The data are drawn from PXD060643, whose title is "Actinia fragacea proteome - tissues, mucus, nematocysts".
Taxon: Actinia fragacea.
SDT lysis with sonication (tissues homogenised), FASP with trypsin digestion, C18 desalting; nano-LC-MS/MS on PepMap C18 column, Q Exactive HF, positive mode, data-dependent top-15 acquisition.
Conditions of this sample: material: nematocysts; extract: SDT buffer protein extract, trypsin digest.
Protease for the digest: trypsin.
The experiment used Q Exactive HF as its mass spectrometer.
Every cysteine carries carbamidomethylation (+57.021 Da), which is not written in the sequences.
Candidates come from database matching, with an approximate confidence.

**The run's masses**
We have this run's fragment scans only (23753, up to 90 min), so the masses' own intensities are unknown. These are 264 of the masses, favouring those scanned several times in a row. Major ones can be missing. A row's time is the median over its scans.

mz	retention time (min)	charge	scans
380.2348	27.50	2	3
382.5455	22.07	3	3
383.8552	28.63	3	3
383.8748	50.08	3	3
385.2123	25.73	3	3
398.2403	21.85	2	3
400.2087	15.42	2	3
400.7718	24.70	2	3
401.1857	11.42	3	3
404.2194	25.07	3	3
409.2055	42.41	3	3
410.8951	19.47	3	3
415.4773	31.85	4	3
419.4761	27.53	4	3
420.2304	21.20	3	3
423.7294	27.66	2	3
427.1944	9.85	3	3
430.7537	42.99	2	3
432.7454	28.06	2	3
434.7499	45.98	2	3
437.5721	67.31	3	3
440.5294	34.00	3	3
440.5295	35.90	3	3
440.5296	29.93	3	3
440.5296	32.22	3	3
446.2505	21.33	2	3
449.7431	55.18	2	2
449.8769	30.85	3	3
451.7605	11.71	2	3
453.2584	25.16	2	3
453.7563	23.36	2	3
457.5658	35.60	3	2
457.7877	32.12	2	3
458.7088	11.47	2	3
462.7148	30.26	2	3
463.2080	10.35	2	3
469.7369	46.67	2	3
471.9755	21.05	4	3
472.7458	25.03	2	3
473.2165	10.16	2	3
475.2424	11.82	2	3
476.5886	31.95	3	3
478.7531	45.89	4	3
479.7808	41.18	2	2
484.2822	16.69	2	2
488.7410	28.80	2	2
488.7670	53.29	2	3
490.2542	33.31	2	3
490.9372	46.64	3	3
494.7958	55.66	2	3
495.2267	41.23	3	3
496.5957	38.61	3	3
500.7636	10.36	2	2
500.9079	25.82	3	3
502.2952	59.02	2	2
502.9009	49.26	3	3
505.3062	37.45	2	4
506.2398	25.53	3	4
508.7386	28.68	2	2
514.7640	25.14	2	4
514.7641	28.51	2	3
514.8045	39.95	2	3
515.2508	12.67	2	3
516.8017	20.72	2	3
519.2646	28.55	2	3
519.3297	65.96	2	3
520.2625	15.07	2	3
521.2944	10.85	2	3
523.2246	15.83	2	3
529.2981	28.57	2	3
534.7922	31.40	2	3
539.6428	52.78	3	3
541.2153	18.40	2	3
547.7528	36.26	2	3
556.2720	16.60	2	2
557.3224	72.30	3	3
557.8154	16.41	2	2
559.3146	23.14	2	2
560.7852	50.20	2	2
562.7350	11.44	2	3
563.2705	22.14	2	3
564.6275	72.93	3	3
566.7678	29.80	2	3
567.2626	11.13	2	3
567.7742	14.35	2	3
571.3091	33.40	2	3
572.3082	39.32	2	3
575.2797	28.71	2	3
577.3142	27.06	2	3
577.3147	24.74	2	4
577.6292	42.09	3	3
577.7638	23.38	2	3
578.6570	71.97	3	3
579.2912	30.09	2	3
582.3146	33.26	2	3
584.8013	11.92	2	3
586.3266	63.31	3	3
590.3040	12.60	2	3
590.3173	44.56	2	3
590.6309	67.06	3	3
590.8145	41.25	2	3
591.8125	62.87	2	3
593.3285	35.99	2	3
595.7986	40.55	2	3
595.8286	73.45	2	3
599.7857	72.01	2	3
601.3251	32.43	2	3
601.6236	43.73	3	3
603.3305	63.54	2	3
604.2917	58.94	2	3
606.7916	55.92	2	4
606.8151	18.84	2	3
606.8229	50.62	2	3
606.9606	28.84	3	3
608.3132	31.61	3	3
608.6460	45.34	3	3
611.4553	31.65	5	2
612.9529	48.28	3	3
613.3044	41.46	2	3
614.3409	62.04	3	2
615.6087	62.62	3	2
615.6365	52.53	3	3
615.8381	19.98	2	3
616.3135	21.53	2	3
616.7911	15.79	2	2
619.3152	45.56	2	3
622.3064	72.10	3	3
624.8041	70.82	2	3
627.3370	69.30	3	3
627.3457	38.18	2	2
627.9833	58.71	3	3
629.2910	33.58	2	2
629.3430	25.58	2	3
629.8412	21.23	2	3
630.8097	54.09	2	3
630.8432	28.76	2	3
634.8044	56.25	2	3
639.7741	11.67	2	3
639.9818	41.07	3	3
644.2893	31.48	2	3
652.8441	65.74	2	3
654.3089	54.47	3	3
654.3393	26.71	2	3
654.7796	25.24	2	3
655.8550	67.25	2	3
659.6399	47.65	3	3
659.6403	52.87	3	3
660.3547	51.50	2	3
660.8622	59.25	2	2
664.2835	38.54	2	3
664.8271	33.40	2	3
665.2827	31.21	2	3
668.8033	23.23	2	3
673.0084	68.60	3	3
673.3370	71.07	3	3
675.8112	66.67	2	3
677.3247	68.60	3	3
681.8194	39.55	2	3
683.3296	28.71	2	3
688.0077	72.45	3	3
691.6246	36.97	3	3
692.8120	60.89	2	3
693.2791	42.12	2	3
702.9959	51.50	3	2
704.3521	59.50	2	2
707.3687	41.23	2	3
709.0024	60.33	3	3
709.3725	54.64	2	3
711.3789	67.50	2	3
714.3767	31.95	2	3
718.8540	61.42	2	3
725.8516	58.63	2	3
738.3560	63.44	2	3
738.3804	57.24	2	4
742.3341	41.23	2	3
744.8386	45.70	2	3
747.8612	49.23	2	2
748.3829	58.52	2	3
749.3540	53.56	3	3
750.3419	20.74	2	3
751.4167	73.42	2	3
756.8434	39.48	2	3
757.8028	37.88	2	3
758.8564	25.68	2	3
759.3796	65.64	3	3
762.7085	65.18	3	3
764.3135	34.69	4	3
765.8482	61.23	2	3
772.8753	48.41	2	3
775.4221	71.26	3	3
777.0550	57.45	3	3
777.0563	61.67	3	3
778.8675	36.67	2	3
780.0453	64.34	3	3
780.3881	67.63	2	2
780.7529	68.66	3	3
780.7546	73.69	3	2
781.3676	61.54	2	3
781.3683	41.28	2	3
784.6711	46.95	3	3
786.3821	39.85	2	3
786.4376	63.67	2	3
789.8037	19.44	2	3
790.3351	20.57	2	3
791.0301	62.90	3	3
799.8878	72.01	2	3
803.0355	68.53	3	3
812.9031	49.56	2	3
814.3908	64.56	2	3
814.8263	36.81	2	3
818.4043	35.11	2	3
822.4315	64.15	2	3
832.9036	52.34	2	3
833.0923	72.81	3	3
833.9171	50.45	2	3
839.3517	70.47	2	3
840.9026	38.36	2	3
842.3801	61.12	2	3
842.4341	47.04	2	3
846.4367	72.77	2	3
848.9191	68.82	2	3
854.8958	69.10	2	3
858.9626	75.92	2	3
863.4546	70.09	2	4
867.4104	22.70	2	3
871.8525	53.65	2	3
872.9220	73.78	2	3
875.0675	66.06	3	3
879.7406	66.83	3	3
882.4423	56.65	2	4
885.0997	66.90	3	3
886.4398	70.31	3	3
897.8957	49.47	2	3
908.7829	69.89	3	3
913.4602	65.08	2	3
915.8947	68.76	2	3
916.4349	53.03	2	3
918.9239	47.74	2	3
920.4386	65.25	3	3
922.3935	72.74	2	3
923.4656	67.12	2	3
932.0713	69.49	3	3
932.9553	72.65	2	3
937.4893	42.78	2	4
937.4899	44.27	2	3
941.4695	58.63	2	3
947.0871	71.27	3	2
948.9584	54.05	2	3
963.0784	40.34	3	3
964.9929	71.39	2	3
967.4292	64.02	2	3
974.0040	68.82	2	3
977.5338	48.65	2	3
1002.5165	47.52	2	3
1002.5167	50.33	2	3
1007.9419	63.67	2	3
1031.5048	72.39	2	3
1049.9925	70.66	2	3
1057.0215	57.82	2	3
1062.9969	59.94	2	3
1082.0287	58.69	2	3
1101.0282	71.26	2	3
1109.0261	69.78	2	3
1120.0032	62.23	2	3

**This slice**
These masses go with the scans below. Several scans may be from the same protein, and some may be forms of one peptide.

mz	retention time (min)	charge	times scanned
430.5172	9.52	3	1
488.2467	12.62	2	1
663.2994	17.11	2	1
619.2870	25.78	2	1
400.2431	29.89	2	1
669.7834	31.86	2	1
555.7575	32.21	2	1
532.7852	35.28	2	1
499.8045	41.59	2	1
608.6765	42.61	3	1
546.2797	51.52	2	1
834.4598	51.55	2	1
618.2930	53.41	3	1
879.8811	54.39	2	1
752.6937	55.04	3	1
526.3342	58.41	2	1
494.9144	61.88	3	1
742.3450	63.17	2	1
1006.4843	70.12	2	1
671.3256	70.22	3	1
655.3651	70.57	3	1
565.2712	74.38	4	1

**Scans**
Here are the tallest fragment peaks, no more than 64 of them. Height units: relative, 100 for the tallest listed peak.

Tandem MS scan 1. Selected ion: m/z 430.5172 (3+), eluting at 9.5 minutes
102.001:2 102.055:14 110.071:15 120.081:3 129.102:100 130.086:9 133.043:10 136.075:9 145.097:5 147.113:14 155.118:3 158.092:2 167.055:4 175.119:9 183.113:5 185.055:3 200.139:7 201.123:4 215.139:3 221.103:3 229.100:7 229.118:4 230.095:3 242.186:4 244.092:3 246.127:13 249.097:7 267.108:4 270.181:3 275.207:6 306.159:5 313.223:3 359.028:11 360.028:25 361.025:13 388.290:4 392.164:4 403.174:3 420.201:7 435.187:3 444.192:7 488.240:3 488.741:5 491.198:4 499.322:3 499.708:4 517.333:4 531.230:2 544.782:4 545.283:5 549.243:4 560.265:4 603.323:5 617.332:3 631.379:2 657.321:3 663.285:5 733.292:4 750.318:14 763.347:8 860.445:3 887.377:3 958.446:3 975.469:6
Match: CLEHSNENMR - high
Protein: Lipoxygenase homology domain-containing protein 1-like (LOC116308302, A0A6P8J4E4, Actinia tenebrosa)
Marked peaks: 175.119 (y1+) | 306.159 (y2+) | 420.201 (y3+) | 549.243 (y4+) | 663.285 (y5+) | 750.318 (y6+) | 887.377 (y7+) | 444.192 (y7++) | 158.092 (y1-NH3+) | 403.174 (y3-NH3+) | 531.230 (y4-H2O+) | 733.292 (y6-NH3+) | 435.187 (y7-H2O++) | 499.708 (y8-H2O++) | 133.043 (a1+) | 246.127 (a2+) | 102.055 (immonium E) | 110.071 (immonium H)

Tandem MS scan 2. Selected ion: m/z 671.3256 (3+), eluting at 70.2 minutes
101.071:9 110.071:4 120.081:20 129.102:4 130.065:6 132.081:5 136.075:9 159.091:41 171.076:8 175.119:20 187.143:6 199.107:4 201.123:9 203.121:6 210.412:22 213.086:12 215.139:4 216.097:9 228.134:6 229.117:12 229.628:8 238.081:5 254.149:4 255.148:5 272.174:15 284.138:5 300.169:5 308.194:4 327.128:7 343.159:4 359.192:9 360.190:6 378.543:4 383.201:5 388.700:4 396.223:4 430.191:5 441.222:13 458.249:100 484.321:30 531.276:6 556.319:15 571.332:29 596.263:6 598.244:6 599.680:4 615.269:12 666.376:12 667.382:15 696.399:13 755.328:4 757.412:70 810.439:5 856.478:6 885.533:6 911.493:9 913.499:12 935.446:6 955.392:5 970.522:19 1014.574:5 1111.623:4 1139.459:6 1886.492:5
Match: LDNSANPDNTGGVWIPWR - high
Protein: Uncharacterized protein LOC116286353 (LOC116286353, A0A6P8H8C9, Actinia tenebrosa)
Marked peaks: 175.119 (y1+) | 458.249 (y3+) | 229.628 (y3++) | 571.332 (y4+) | 757.412 (y5+) | 856.478 (y6+) | 913.499 (y7+) | 970.522 (y8+) | 229.117 (b2+) | 343.159 (b3+) | 430.191 (b4+) | 615.269 (b6+) | 441.222 (y3-NH3+) | 598.244 (b6-NH3+) | 1139.459 (b12-NH3+) | 201.123 (a2+) | 213.086 (PD internal) | 216.097 (NT internal) | 272.174 (WI-CO internal) | 284.138 (PW internal) | 300.169 (WI internal) | 327.128 (NPD internal) | 159.091 (immonium W)

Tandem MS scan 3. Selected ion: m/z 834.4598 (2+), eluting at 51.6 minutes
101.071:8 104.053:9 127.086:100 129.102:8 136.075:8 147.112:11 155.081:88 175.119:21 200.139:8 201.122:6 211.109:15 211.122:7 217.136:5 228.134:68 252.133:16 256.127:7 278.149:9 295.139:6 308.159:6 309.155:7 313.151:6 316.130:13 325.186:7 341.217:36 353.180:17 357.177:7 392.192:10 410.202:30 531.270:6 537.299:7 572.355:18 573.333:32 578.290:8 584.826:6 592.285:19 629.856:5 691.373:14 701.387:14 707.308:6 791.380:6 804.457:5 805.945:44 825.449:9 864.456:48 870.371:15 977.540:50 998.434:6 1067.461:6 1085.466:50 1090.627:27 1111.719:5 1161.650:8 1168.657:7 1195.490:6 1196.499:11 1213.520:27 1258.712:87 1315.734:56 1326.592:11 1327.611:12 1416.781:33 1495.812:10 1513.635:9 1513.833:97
Match: GPPTGPALIYQPTTVR - high
Protein: Lipoxygenase homology domain-containing protein 1-like (LOC116308302, A0A6P8J4E4, Actinia tenebrosa)
Marked peaks: 175.119 (y1+) | 573.333 (y5+) | 701.387 (y6+) | 864.456 (y7+) | 977.540 (y8+) | 1090.627 (y9+) | 1161.650 (y10+) | 1258.712 (y11+) | 629.856 (y11++) | 1315.734 (y12+) | 1416.781 (y13+) | 1513.833 (y14+) | 805.945 (y15++) | 155.081 (b2+) | 252.133 (b3+) | 353.180 (b4+) | 410.202 (b5+) | 578.290 (b7+) | 691.373 (b8+) | 804.457 (b9+) | 537.299 (y9-NH3++) | 1495.812 (y14-H2O+) | 392.192 (b5-H2O+) | 127.086 (a2+) | 325.186 (a4+) | 825.449 (p-H2O++) | 201.122 (TV internal) | 256.127 (PTG internal) | 101.071 (immonium Q) | 136.075 (immonium Y)
Probable co-eluting peptide: LNLLQSQYDSCVAR [z=2] - 228.134 (b2+) | 341.217 (b3+) | 592.285 (y5+) | 707.308 (y6+) | 870.371 (y7+) | 998.434 (y8+) | 1085.466 (y9+) | 1213.520 (y10+)

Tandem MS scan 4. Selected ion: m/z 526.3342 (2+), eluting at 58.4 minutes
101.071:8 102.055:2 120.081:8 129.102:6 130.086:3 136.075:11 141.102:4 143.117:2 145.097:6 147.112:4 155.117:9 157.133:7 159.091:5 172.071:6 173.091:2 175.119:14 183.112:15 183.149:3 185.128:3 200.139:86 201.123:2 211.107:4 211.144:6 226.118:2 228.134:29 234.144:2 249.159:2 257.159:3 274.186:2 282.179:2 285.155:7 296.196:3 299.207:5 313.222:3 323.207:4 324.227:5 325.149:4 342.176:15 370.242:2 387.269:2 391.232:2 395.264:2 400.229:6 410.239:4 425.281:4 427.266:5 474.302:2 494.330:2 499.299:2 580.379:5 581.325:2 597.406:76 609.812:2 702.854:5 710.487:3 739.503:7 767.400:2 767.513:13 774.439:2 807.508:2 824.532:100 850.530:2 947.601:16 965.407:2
Match: NLGGIPIIVR - high
Protein: Lipoxygenase homology domain-containing protein 1-like (LOC116308302, A0A6P8J4E4, Actinia tenebrosa)
Marked peaks: 175.119 (y1+) | 274.186 (y2+) | 387.269 (y3+) | 597.406 (y5+) | 299.207 (y5++) | 710.487 (y6+) | 767.513 (y7+) | 824.532 (y8+) | 228.134 (b2+) | 285.155 (b3+) | 342.176 (b4+) | 370.242 (y3-NH3+) | 580.379 (y5-NH3+) | 807.508 (y8-NH3+) | 211.107 (b2-NH3+) | 325.149 (b4-NH3+) | 200.139 (a2+) | 257.159 (a3+) | 183.149 (IP-CO internal) | 211.144 (IP internal) | 324.227 (IPI internal)

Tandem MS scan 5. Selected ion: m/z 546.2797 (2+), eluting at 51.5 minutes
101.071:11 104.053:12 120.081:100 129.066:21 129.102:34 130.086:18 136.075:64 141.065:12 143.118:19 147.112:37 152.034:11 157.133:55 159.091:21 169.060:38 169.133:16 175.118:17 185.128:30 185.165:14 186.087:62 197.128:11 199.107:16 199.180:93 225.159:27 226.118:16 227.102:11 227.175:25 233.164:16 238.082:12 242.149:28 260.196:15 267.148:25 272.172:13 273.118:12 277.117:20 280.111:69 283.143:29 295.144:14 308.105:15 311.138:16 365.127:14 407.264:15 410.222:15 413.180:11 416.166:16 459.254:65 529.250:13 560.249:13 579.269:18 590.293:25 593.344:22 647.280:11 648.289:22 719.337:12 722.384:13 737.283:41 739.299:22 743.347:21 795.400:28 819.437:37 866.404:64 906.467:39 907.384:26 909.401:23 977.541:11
Match: GQSPEWFLK - high
Protein: Lipoxygenase homology domain-containing protein 1-like (LOC116308302, A0A6P8J4E4, Actinia tenebrosa)
Marked peaks: 147.112 (y1+) | 260.196 (y2+) | 407.264 (y3+) | 593.344 (y4+) | 722.384 (y5+) | 819.437 (y6+) | 410.222 (y6++) | 906.467 (y7+) | 186.087 (b2+) | 273.118 (b3+) | 129.102 (y1-H2O+) | 130.086 (y1-NH3+) | 169.060 (b2-NH3+) | 413.180 (PEW internal) | 560.249 (PEWF internal) | 101.071 (immonium Q) | 120.081 (immonium F) | 159.091 (immonium W)

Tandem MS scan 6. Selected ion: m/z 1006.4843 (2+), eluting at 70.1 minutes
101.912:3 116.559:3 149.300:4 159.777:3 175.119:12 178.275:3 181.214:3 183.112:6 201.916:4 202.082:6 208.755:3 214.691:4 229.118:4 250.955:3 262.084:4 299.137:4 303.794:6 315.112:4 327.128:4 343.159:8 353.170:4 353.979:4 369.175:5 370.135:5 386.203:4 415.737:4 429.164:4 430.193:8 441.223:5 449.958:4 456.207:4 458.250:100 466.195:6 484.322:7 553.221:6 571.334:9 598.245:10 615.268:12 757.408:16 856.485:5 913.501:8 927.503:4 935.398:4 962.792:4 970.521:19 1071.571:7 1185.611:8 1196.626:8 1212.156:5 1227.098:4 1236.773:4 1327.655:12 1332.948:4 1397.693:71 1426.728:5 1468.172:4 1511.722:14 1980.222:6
Same neutral mass as scan 2, at another charge and at about the same time. The peaks in common include that scan's b6+, y1+, y3+, y4+, y5+, y6+, y7+ and y8+.
Match: LDNSANPDNTGGVWIPWR - high
Protein: Uncharacterized protein LOC116286353 (LOC116286353, A0A6P8H8C9, Actinia tenebrosa)
Marked peaks: 175.119 (y1+) | 458.250 (y3+) | 571.334 (y4+) | 757.408 (y5+) | 856.485 (y6+) | 913.501 (y7+) | 970.521 (y8+) | 1071.571 (y9+) | 1185.611 (y10+) | 1397.693 (y12+) | 1511.722 (y13+) | 229.118 (b2+) | 343.159 (b3+) | 430.193 (b4+) | 615.268 (b6+) | 441.223 (y3-NH3+) | 598.245 (b6-NH3+) | 202.082 (NS internal) | 327.128 (NPD internal)

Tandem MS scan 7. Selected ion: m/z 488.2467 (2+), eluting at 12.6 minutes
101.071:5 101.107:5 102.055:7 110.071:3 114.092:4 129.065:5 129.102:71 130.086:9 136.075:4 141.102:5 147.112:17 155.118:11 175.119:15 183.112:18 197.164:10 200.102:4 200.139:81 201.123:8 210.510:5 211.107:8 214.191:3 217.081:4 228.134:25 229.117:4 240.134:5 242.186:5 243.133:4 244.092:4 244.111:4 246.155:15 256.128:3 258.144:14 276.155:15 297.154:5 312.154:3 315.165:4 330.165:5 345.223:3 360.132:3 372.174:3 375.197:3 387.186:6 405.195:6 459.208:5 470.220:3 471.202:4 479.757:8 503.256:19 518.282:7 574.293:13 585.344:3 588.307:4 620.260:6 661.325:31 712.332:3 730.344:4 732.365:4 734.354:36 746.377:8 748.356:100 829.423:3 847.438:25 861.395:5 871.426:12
Match: NLSSAGAEAR - high
Protein: Lipoxygenase homology domain-containing protein 1-like (LOC116308302, A0A6P8J4E4, Actinia tenebrosa)
Marked peaks: 175.119 (y1+) | 246.155 (y2+) | 375.197 (y3+) | 503.256 (y5+) | 574.293 (y6+) | 661.325 (y7+) | 748.356 (y8+) | 228.134 (b2+) | 315.165 (b3+) | 211.107 (b2-NH3+) | 297.154 (b3-H2O+) | 200.139 (a2+) | 101.071 (AG-CO internal) | 129.065 (AG internal) | 183.112 (LS-H2O internal) | 200.102 (AGA internal) | 201.123 (LS internal) | 102.055 (immonium E)
Probable co-eluting peptide: KLSEIEEK [z=2] - 147.112 (y1+) | 242.186 (b2+) | 276.155 (y2+) | 405.195 (y3+) | 518.282 (y4+) | 734.354 (y6+) | 829.423 (b7+) | 847.438 (y7+)

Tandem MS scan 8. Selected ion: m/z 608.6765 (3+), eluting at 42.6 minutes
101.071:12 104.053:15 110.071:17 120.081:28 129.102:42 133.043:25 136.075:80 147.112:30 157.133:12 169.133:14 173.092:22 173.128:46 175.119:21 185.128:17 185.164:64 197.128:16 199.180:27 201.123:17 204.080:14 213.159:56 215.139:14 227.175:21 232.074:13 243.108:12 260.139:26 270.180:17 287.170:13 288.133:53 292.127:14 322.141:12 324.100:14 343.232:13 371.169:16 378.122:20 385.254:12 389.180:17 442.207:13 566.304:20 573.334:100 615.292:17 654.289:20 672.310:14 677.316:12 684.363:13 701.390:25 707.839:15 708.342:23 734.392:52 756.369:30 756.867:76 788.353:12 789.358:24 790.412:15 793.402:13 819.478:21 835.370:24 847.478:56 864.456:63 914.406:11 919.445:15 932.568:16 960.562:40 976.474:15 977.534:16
Against scan 3, this peptide measures about 156.10 Da heavier. Shared peaks include scan 3's y1+, y5+, y6+, y7+ and y8+. Moved by the same mass: scan 3's b5+ to 566.304 (b6+ here), b7+ to 734.392 (b8+ here), b8+ to 847.478 (b9+ here), b9+ to 960.562 (b10+ here).
Match: RGPPTGPALIYQPTTVR - fairly high
Protein: Lipoxygenase homology domain-containing protein 1-like (LOC116308302, A0A6P8J4E4, Actinia tenebrosa)
Marked peaks: 175.119 (y1+) | 573.334 (y5+) | 287.170 (y5++) | 701.390 (y6+) | 864.456 (y7+) | 977.534 (y8+) | 566.304 (b6+) | 734.392 (b8+) | 847.478 (b9+) | 960.562 (b10+) | 684.363 (y6-NH3+) | 819.478 (a9+) | 932.568 (a10+) | 389.180 (YQP internal) | 101.071 (immonium Q) | 136.075 (immonium Y)

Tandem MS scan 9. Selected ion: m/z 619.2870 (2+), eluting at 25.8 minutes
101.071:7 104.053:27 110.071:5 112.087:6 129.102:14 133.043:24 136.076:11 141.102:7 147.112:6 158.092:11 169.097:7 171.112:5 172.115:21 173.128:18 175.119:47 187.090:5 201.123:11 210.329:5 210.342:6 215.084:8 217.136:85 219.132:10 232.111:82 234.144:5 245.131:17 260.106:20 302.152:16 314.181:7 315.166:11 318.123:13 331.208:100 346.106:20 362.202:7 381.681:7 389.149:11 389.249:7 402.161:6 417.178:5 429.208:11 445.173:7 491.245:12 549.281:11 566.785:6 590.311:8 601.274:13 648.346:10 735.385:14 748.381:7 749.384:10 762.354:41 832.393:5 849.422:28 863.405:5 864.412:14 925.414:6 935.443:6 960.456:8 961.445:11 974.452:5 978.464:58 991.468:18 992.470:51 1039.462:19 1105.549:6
Match: CVENSVCTLR - high
Protein: Lipoxygenase homology domain-containing protein 1-like (LOC116308302, A0A6P8J4E4, Actinia tenebrosa)
Marked peaks: 175.119 (y1+) | 389.249 (y3+) | 549.281 (y4+) | 648.346 (y5+) | 735.385 (y6+) | 849.422 (y7+) | 978.464 (y8+) | 260.106 (b2+) | 389.149 (b3+) | 158.092 (y1-NH3+) | 832.393 (y7-NH3+) | 960.456 (y8-H2O+) | 961.445 (y8-NH3+) | 133.043 (a1+) | 232.111 (a2+) | 112.087 (immonium R-NH3)

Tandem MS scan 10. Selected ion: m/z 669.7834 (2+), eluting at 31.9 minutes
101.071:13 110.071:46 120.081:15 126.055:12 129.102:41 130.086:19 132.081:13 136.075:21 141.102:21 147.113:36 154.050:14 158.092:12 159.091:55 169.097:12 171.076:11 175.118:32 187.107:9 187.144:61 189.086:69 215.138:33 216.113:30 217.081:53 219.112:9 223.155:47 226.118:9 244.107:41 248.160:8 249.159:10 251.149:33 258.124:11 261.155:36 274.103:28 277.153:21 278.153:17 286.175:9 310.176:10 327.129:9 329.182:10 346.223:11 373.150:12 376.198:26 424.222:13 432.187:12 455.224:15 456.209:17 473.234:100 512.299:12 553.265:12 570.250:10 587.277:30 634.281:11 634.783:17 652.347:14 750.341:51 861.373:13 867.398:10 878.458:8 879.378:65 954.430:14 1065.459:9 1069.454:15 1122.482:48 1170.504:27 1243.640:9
Match: SEGWEYNPDNK - high
Protein: Lipoxygenase homology domain-containing protein 1-like (LOC116308302, A0A6P8J4E4, Actinia tenebrosa)
Marked peaks: 147.113 (y1+) | 261.155 (y2+) | 473.234 (y4+) | 587.277 (y5+) | 750.341 (y6+) | 879.378 (y7+) | 1065.459 (y8+) | 1122.482 (y9+) | 217.081 (b2+) | 274.103 (b3+) | 129.102 (y1-H2O+) | 130.086 (y1-NH3+) | 455.224 (y4-H2O+) | 456.209 (y4-NH3+) | 570.250 (y5-NH3+) | 861.373 (y7-H2O+) | 189.086 (a2+) | 216.113 (GW-CO internal) | 244.107 (GW internal) | 327.129 (NPD internal) | 373.150 (EGW internal) | 136.075 (immonium Y) | 159.091 (immonium W)

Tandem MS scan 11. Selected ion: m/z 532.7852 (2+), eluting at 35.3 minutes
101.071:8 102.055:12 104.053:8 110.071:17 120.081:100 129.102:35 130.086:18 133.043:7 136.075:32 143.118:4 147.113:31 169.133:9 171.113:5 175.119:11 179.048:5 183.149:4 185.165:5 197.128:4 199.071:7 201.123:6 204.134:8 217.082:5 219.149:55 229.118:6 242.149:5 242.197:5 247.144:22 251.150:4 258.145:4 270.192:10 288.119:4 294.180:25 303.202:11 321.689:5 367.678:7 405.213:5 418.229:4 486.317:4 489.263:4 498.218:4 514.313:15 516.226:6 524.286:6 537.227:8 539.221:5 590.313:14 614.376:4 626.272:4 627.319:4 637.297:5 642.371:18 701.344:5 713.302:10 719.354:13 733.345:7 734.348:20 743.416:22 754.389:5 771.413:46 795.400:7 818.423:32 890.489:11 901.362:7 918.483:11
Match: FVVETADVGK - high
Protein: Lipoxygenase homology domain-containing protein 1-like (LOC116308302, A0A6P8J4E4, Actinia tenebrosa)
Marked peaks: 147.113 (y1+) | 204.134 (y2+) | 303.202 (y3+) | 418.229 (y4+) | 489.263 (y5+) | 590.313 (y6+) | 719.354 (y7+) | 818.423 (y8+) | 247.144 (b2+) | 129.102 (y1-H2O+) | 130.086 (y1-NH3+) | 701.344 (y7-H2O+) | 219.149 (a2+) | 288.119 (TAD internal) | 102.055 (immonium E) | 120.081 (immonium F)

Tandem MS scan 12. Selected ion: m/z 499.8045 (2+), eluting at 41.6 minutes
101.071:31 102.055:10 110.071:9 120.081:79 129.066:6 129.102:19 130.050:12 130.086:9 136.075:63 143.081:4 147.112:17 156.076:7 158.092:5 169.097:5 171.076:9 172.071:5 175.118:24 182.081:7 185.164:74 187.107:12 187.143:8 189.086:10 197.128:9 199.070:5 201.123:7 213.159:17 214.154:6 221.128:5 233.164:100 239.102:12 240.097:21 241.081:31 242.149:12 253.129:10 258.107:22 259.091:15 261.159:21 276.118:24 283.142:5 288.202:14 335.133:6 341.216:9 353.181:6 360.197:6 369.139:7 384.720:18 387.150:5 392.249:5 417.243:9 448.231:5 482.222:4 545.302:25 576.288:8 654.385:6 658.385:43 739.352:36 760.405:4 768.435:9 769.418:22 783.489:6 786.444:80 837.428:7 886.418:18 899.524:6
Match: VIQLQELR - high
Protein: Malignant fibrous histiocytoma-amplified sequence 1 homolog isoform X1 (LOC116293401, A0A6P8HLQ8, Actinia tenebrosa)
Marked peaks: 175.118 (y1+) | 288.202 (y2+) | 417.243 (y3+) | 545.302 (y4+) | 658.385 (y5+) | 786.444 (y6+) | 899.524 (y7+) | 213.159 (b2+) | 341.216 (b3+) | 158.092 (y1-NH3+) | 768.435 (y6-H2O+) | 769.418 (y6-NH3+) | 384.720 (y6-H2O++) | 185.164 (a2+) | 101.071 (immonium Q) | 102.055 (immonium E)

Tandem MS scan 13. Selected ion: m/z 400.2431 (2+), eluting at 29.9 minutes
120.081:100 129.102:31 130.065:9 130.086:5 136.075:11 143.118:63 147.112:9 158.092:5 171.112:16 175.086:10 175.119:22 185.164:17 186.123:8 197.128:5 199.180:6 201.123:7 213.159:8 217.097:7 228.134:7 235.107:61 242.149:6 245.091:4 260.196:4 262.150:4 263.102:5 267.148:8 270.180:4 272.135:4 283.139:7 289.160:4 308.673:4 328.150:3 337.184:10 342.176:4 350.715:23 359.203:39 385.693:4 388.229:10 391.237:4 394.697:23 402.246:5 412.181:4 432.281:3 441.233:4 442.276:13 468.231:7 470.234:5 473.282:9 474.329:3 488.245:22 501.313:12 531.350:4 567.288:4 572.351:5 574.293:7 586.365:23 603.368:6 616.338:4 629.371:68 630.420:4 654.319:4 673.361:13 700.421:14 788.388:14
Match: GIGALVNR - high
Protein: Lipoxygenase homology domain-containing protein 1-like (LOC116308302, A0A6P8J4E4, Actinia tenebrosa)
Marked peaks: 175.119 (y1+) | 289.160 (y2+) | 388.229 (y3+) | 501.313 (y4+) | 572.351 (y5+) | 629.371 (y6+) | 171.112 (b2+) | 228.134 (b3+) | 158.092 (y1-NH3+) | 272.135 (y2-NH3+) | 143.118 (a2+) | 391.237 (p-H2O++) | 242.149 (IGA internal)

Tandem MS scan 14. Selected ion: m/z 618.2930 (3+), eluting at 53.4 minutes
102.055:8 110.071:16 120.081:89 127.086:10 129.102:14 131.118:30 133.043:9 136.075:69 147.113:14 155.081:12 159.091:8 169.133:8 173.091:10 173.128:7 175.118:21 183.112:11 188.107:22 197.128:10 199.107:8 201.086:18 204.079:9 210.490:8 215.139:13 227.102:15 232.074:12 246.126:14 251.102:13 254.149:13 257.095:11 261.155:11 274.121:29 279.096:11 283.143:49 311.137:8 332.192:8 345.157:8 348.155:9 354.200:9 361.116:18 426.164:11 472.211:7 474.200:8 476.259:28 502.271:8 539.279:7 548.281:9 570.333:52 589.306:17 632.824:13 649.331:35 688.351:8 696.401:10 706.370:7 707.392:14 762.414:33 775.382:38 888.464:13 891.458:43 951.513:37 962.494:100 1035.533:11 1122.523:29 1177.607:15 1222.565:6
Match: FYDYSPEPFHPLQGR - high
Protein: Uncharacterized protein LOC116288363 (LOC116288363, A0A6P8H3P5, Actinia tenebrosa)
Marked peaks: 175.118 (y1+) | 570.333 (y5+) | 707.392 (y6+) | 354.200 (y6++) | 951.513 (y8+) | 476.259 (y8++) | 1177.607 (y10+) | 589.306 (y10++) | 632.824 (y11++) | 311.137 (b2+) | 426.164 (b3+) | 283.143 (a2+) | 348.155 (YSP internal) | 102.055 (immonium E) | 110.071 (immonium H) | 120.081 (immonium F) | 136.075 (immonium Y)

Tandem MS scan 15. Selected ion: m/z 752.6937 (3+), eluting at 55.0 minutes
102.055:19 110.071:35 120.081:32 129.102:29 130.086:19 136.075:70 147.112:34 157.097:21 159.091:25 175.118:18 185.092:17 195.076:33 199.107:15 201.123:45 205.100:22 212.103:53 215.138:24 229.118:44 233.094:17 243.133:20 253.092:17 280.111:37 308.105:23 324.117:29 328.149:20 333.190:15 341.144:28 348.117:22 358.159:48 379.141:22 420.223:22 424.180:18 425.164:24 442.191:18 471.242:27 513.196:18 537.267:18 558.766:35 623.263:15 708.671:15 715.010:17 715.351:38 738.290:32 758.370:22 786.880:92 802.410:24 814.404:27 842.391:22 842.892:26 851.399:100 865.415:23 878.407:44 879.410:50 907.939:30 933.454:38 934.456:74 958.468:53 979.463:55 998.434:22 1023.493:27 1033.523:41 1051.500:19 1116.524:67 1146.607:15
Match: NPETLEGSAGAIHNLTACSWK - high
Protein: Lipoxygenase homology domain-containing protein 1-like (LOC116308302, A0A6P8J4E4, Actinia tenebrosa)
Marked peaks: 147.112 (y1+) | 333.190 (y2+) | 420.223 (y3+) | 865.415 (y7+) | 979.463 (y8+) | 1116.524 (y9+) | 558.766 (y9++) | 758.370 (y14++) | 786.880 (y15++) | 851.399 (y16++) | 907.939 (y17++) | 958.468 (y18++) | 212.103 (b2+) | 341.144 (b3+) | 442.191 (b4+) | 129.102 (y1-H2O+) | 130.086 (y1-NH3+) | 842.391 (y16-H2O++) | 842.892 (y16-NH3++) | 195.076 (b2-NH3+) | 324.117 (b3-NH3+) | 424.180 (b4-H2O+) | 425.164 (b4-NH3+) | 537.267 (b5-H2O+) | 215.138 (TL internal) | 243.133 (LE internal) | 328.149 (PET internal) | 102.055 (immonium E) | 110.071 (immonium H) | 159.091 (immonium W)

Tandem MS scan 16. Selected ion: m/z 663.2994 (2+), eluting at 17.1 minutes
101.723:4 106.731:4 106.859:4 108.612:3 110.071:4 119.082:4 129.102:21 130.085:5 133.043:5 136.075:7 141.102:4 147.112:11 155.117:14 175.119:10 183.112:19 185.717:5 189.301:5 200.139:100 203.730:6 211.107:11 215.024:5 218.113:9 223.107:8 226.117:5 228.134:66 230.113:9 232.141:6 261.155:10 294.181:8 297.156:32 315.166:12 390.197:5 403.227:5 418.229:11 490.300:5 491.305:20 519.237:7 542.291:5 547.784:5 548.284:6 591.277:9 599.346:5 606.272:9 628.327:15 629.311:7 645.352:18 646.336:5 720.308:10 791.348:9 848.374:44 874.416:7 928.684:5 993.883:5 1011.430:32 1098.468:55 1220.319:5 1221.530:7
Match: NLSYGANSEENK - high
Protein: Lipoxygenase homology domain-containing protein 1-like (LOC116308302, A0A6P8J4E4, Actinia tenebrosa)
Marked peaks: 147.112 (y1+) | 261.155 (y2+) | 390.197 (y3+) | 519.237 (y4+) | 606.272 (y5+) | 720.308 (y6+) | 791.348 (y7+) | 848.374 (y8+) | 1011.430 (y9+) | 1098.468 (y10+) | 228.134 (b2+) | 315.166 (b3+) | 129.102 (y1-H2O+) | 130.085 (y1-NH3+) | 211.107 (b2-NH3+) | 297.156 (b3-H2O+) | 200.139 (a2+) | 136.075 (immonium Y)

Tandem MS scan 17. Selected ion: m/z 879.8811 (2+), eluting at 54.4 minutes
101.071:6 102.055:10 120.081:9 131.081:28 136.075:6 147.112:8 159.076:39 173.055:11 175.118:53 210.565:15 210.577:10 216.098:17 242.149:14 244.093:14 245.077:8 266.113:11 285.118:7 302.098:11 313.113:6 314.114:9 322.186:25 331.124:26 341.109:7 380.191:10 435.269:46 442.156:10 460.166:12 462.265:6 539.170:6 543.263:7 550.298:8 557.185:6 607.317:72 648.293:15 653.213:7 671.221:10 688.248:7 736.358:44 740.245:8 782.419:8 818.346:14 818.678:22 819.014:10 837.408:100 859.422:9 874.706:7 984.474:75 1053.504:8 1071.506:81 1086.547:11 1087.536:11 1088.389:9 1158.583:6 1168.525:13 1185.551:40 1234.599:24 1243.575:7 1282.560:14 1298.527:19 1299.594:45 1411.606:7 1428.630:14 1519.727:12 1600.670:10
Match: SAGDENNSFTEGDLFR - high
Protein: Lipoxygenase homology domain-containing protein 1-like (LOC116308302, A0A6P8J4E4, Actinia tenebrosa)
Marked peaks: 175.118 (y1+) | 322.186 (y2+) | 435.269 (y3+) | 550.298 (y4+) | 607.317 (y5+) | 736.358 (y6+) | 837.408 (y7+) | 984.474 (y8+) | 1071.506 (y9+) | 1185.551 (y10+) | 1299.594 (y11+) | 1428.630 (y12+) | 1600.670 (y14+) | 159.076 (b2+) | 216.098 (b3+) | 331.124 (b4+) | 460.166 (b5+) | 688.248 (b7+) | 1053.504 (y9-H2O+) | 1168.525 (y10-NH3+) | 1282.560 (y11-NH3+) | 1411.606 (y12-NH3+) | 313.113 (b4-H2O+) | 442.156 (b5-H2O+) | 557.185 (b6-NH3+) | 671.221 (b7-NH3+) | 131.081 (a2+) | 173.055 (GD internal) | 244.093 (EN internal) | 245.077 (DE internal) | 302.098 (GDE internal) | 102.055 (immonium E) | 120.081 (immonium F)

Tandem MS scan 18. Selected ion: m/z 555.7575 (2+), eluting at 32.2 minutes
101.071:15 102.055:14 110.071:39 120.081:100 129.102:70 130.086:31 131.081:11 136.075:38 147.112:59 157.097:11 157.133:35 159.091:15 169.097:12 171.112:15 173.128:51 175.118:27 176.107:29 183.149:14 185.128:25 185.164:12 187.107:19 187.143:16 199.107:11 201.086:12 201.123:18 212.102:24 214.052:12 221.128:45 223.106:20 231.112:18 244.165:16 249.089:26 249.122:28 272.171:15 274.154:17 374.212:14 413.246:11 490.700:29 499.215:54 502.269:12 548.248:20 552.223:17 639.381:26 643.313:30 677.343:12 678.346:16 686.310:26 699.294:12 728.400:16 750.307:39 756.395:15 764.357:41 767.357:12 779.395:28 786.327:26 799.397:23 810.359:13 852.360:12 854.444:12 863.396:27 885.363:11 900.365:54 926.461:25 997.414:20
Match: IPNSFCNMK - high
Protein: Malignant fibrous histiocytoma-amplified sequence 1 homolog isoform X1 (LOC116293401, A0A6P8HLQ8, Actinia tenebrosa)
Marked peaks: 147.112 (y1+) | 552.223 (y4+) | 699.294 (y5+) | 786.327 (y6+) | 900.365 (y7+) | 997.414 (y8+) | 499.215 (y8++) | 129.102 (y1-H2O+) | 130.086 (y1-NH3+) | 490.700 (y8-NH3++) | 183.149 (a2+) | 120.081 (immonium F)

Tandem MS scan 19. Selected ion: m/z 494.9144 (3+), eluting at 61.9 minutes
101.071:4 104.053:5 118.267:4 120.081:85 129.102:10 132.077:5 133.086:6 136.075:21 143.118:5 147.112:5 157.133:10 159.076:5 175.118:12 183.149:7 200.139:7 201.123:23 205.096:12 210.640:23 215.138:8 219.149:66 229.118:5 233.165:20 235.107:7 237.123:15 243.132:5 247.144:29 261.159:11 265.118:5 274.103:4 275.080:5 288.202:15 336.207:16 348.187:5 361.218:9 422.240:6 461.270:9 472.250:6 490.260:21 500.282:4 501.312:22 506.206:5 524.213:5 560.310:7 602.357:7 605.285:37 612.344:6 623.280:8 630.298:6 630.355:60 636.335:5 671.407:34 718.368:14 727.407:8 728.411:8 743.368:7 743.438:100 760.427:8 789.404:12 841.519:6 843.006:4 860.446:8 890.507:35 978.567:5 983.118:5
Match: TYAGMVAALDESVR - high
Protein: Uncharacterized protein LOC116286353 (LOC116286353, A0A6P8H8C9, Actinia tenebrosa)
Marked peaks: 175.118 (y1+) | 361.218 (y3+) | 490.260 (y4+) | 605.285 (y5+) | 718.368 (y6+) | 789.404 (y7+) | 860.446 (y8+) | 265.118 (b2+) | 524.213 (b5+) | 623.280 (b6+) | 472.250 (y4-H2O+) | 506.206 (b5-H2O+) | 237.123 (a2+) | 104.053 (immonium M) | 136.075 (immonium Y)

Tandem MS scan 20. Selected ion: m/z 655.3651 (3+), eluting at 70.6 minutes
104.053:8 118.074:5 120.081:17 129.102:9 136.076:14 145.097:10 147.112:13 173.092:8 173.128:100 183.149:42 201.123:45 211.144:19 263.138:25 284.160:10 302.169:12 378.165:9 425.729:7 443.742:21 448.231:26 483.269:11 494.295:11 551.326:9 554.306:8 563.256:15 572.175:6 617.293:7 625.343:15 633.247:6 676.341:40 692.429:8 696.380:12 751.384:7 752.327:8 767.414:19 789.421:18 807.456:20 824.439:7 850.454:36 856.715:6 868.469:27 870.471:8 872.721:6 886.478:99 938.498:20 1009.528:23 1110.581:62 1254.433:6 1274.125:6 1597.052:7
Match: VFVHAAAATPIPLLDAMAR - high
Protein: Uncharacterized protein LOC116288363 (LOC116288363, A0A6P8H3P5, Actinia tenebrosa)
Marked peaks: 448.231 (y4+) | 563.256 (y5+) | 676.341 (y6+) | 789.421 (y7+) | 886.478 (y8+) | 443.742 (y8++) | 483.269 (b4+) | 554.306 (b5+) | 625.343 (b6+) | 696.380 (b7+) | 767.414 (b8+) | 868.469 (b9+) | 850.454 (b9-H2O+) | 425.729 (b9-H2O++) | 145.097 (AT-CO internal) | 173.092 (AT internal) | 183.149 (PI-CO internal) | 211.144 (PI internal) | 104.053 (immonium M) | 120.081 (immonium F)

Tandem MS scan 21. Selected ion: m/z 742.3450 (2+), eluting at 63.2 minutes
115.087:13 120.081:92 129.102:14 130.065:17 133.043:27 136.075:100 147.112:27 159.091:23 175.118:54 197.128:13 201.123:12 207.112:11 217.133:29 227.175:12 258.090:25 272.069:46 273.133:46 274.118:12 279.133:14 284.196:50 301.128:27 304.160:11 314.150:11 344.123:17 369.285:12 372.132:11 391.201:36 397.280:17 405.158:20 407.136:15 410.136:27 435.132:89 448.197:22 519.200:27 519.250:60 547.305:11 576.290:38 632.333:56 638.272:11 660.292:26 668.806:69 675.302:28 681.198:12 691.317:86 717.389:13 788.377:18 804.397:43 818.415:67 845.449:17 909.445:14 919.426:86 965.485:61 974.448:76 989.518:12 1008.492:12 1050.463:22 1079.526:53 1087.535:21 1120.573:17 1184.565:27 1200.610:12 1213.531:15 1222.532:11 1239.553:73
Match: FPCNFWLSQER - high
Protein: Lipoxygenase homology domain-containing protein 1-like (LOC116308302, A0A6P8J4E4, Actinia tenebrosa)
Marked peaks: 175.118 (y1+) | 304.160 (y2+) | 519.250 (y4+) | 632.333 (y5+) | 818.415 (y6+) | 965.485 (y7+) | 1079.526 (y8+) | 1239.553 (y9+) | 668.806 (y10++) | 405.158 (b3+) | 519.200 (b4+) | 1222.532 (y9-NH3+) | 660.292 (y10-NH3++) | 217.133 (a2+) | 372.132 (PCN internal) | 448.197 (NFW internal) | 120.081 (immonium F) | 133.043 (immonium C(cam)) | 159.091 (immonium W)

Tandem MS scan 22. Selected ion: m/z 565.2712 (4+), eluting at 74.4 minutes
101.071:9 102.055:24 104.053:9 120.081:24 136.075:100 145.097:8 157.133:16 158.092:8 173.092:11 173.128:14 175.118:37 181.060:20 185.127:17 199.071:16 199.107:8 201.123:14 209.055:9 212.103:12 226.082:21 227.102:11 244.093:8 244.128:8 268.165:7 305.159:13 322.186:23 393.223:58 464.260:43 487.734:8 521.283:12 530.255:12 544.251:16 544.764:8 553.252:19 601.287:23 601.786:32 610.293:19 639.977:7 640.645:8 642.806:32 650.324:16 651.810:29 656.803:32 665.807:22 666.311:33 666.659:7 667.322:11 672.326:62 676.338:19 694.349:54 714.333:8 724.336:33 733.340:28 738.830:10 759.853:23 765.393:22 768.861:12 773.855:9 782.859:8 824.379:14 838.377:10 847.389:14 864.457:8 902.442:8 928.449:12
Match: none found

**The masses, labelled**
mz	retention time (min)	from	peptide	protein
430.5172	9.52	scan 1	CLEHSNENMR	Lipoxygenase homology domain-containing protein 1-like (A0A6P8J4E4)
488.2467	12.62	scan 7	NLSSAGAEAR	Lipoxygenase homology domain-containing protein 1-like (A0A6P8J4E4)
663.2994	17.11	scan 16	NLSYGANSEENK	Lipoxygenase homology domain-containing protein 1-like (A0A6P8J4E4)
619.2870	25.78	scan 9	CVENSVCTLR	Lipoxygenase homology domain-containing protein 1-like (A0A6P8J4E4)
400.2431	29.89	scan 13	GIGALVNR	Lipoxygenase homology domain-containing protein 1-like (A0A6P8J4E4)
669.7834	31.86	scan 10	SEGWEYNPDNK	Lipoxygenase homology domain-containing protein 1-like (A0A6P8J4E4)
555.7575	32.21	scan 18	IPNSFCNMK	Malignant fibrous histiocytoma-amplified sequence 1 homolog isoform X1 (A0A6P8HLQ8)
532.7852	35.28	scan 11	FVVETADVGK	Lipoxygenase homology domain-containing protein 1-like (A0A6P8J4E4)
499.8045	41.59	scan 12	VIQLQELR	Malignant fibrous histiocytoma-amplified sequence 1 homolog isoform X1 (A0A6P8HLQ8)
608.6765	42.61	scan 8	RGPPTGPALIYQPTTVR	Lipoxygenase homology domain-containing protein 1-like (A0A6P8J4E4)
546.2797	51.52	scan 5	GQSPEWFLK	Lipoxygenase homology domain-containing protein 1-like (A0A6P8J4E4)
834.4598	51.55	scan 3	GPPTGPALIYQPTTVR	Lipoxygenase homology domain-containing protein 1-like (A0A6P8J4E4)
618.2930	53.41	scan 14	FYDYSPEPFHPLQGR	Uncharacterized protein LOC116288363 (A0A6P8H3P5)
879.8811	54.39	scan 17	SAGDENNSFTEGDLFR	Lipoxygenase homology domain-containing protein 1-like (A0A6P8J4E4)
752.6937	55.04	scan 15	NPETLEGSAGAIHNLTACSWK	Lipoxygenase homology domain-containing protein 1-like (A0A6P8J4E4)
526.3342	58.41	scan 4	NLGGIPIIVR	Lipoxygenase homology domain-containing protein 1-like (A0A6P8J4E4)
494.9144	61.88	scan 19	TYAGMVAALDESVR	Uncharacterized protein LOC116286353 (A0A6P8H8C9)
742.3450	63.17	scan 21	FPCNFWLSQER	Lipoxygenase homology domain-containing protein 1-like (A0A6P8J4E4)
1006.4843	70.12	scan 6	LDNSANPDNTGGVWIPWR	Uncharacterized protein LOC116286353 (A0A6P8H8C9)
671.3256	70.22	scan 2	LDNSANPDNTGGVWIPWR	Uncharacterized protein LOC116286353 (A0A6P8H8C9)
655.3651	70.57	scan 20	VFVHAAAATPIPLLDAMAR	Uncharacterized protein LOC116288363 (A0A6P8H3P5)
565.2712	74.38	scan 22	not assigned	-

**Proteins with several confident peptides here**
- Scans 1, 3, 4, 5, 7, 8, 9, 10, 11, 13, 15, 16, 17 and 21: 14 peptides of Lipoxygenase homology domain-containing protein 1-like (LOC116308302, A0A6P8J4E4, Actinia tenebrosa). These scans cover residues 216-231, 276-286, 1017-1025, 1605-1614, 1873-1892, 1901-1912, 2005-2014, 2044-2053, 2112-2128, 2139-2159, 2213-2220 and 2304-2314 of its 2472 residues.
- Scans 2, 6 and 19: 2 peptides of Uncharacterized protein LOC116286353 (LOC116286353, A0A6P8H8C9, Actinia tenebrosa). These scans cover residues 251-264 and 507-524 of its 1142 residues.
- Scans 12 and 18: 2 peptides of Malignant fibrous histiocytoma-amplified sequence 1 homolog isoform X1 (LOC116293401, A0A6P8HLQ8, Actinia tenebrosa). These scans cover residues 79-87 and 250-257 of its 1047 residues.
- Scans 14 and 20: 2 peptides of Uncharacterized protein LOC116288363 (LOC116288363, A0A6P8H3P5, Actinia tenebrosa). These scans cover residues 40-54 and 74-92 of its 487 residues.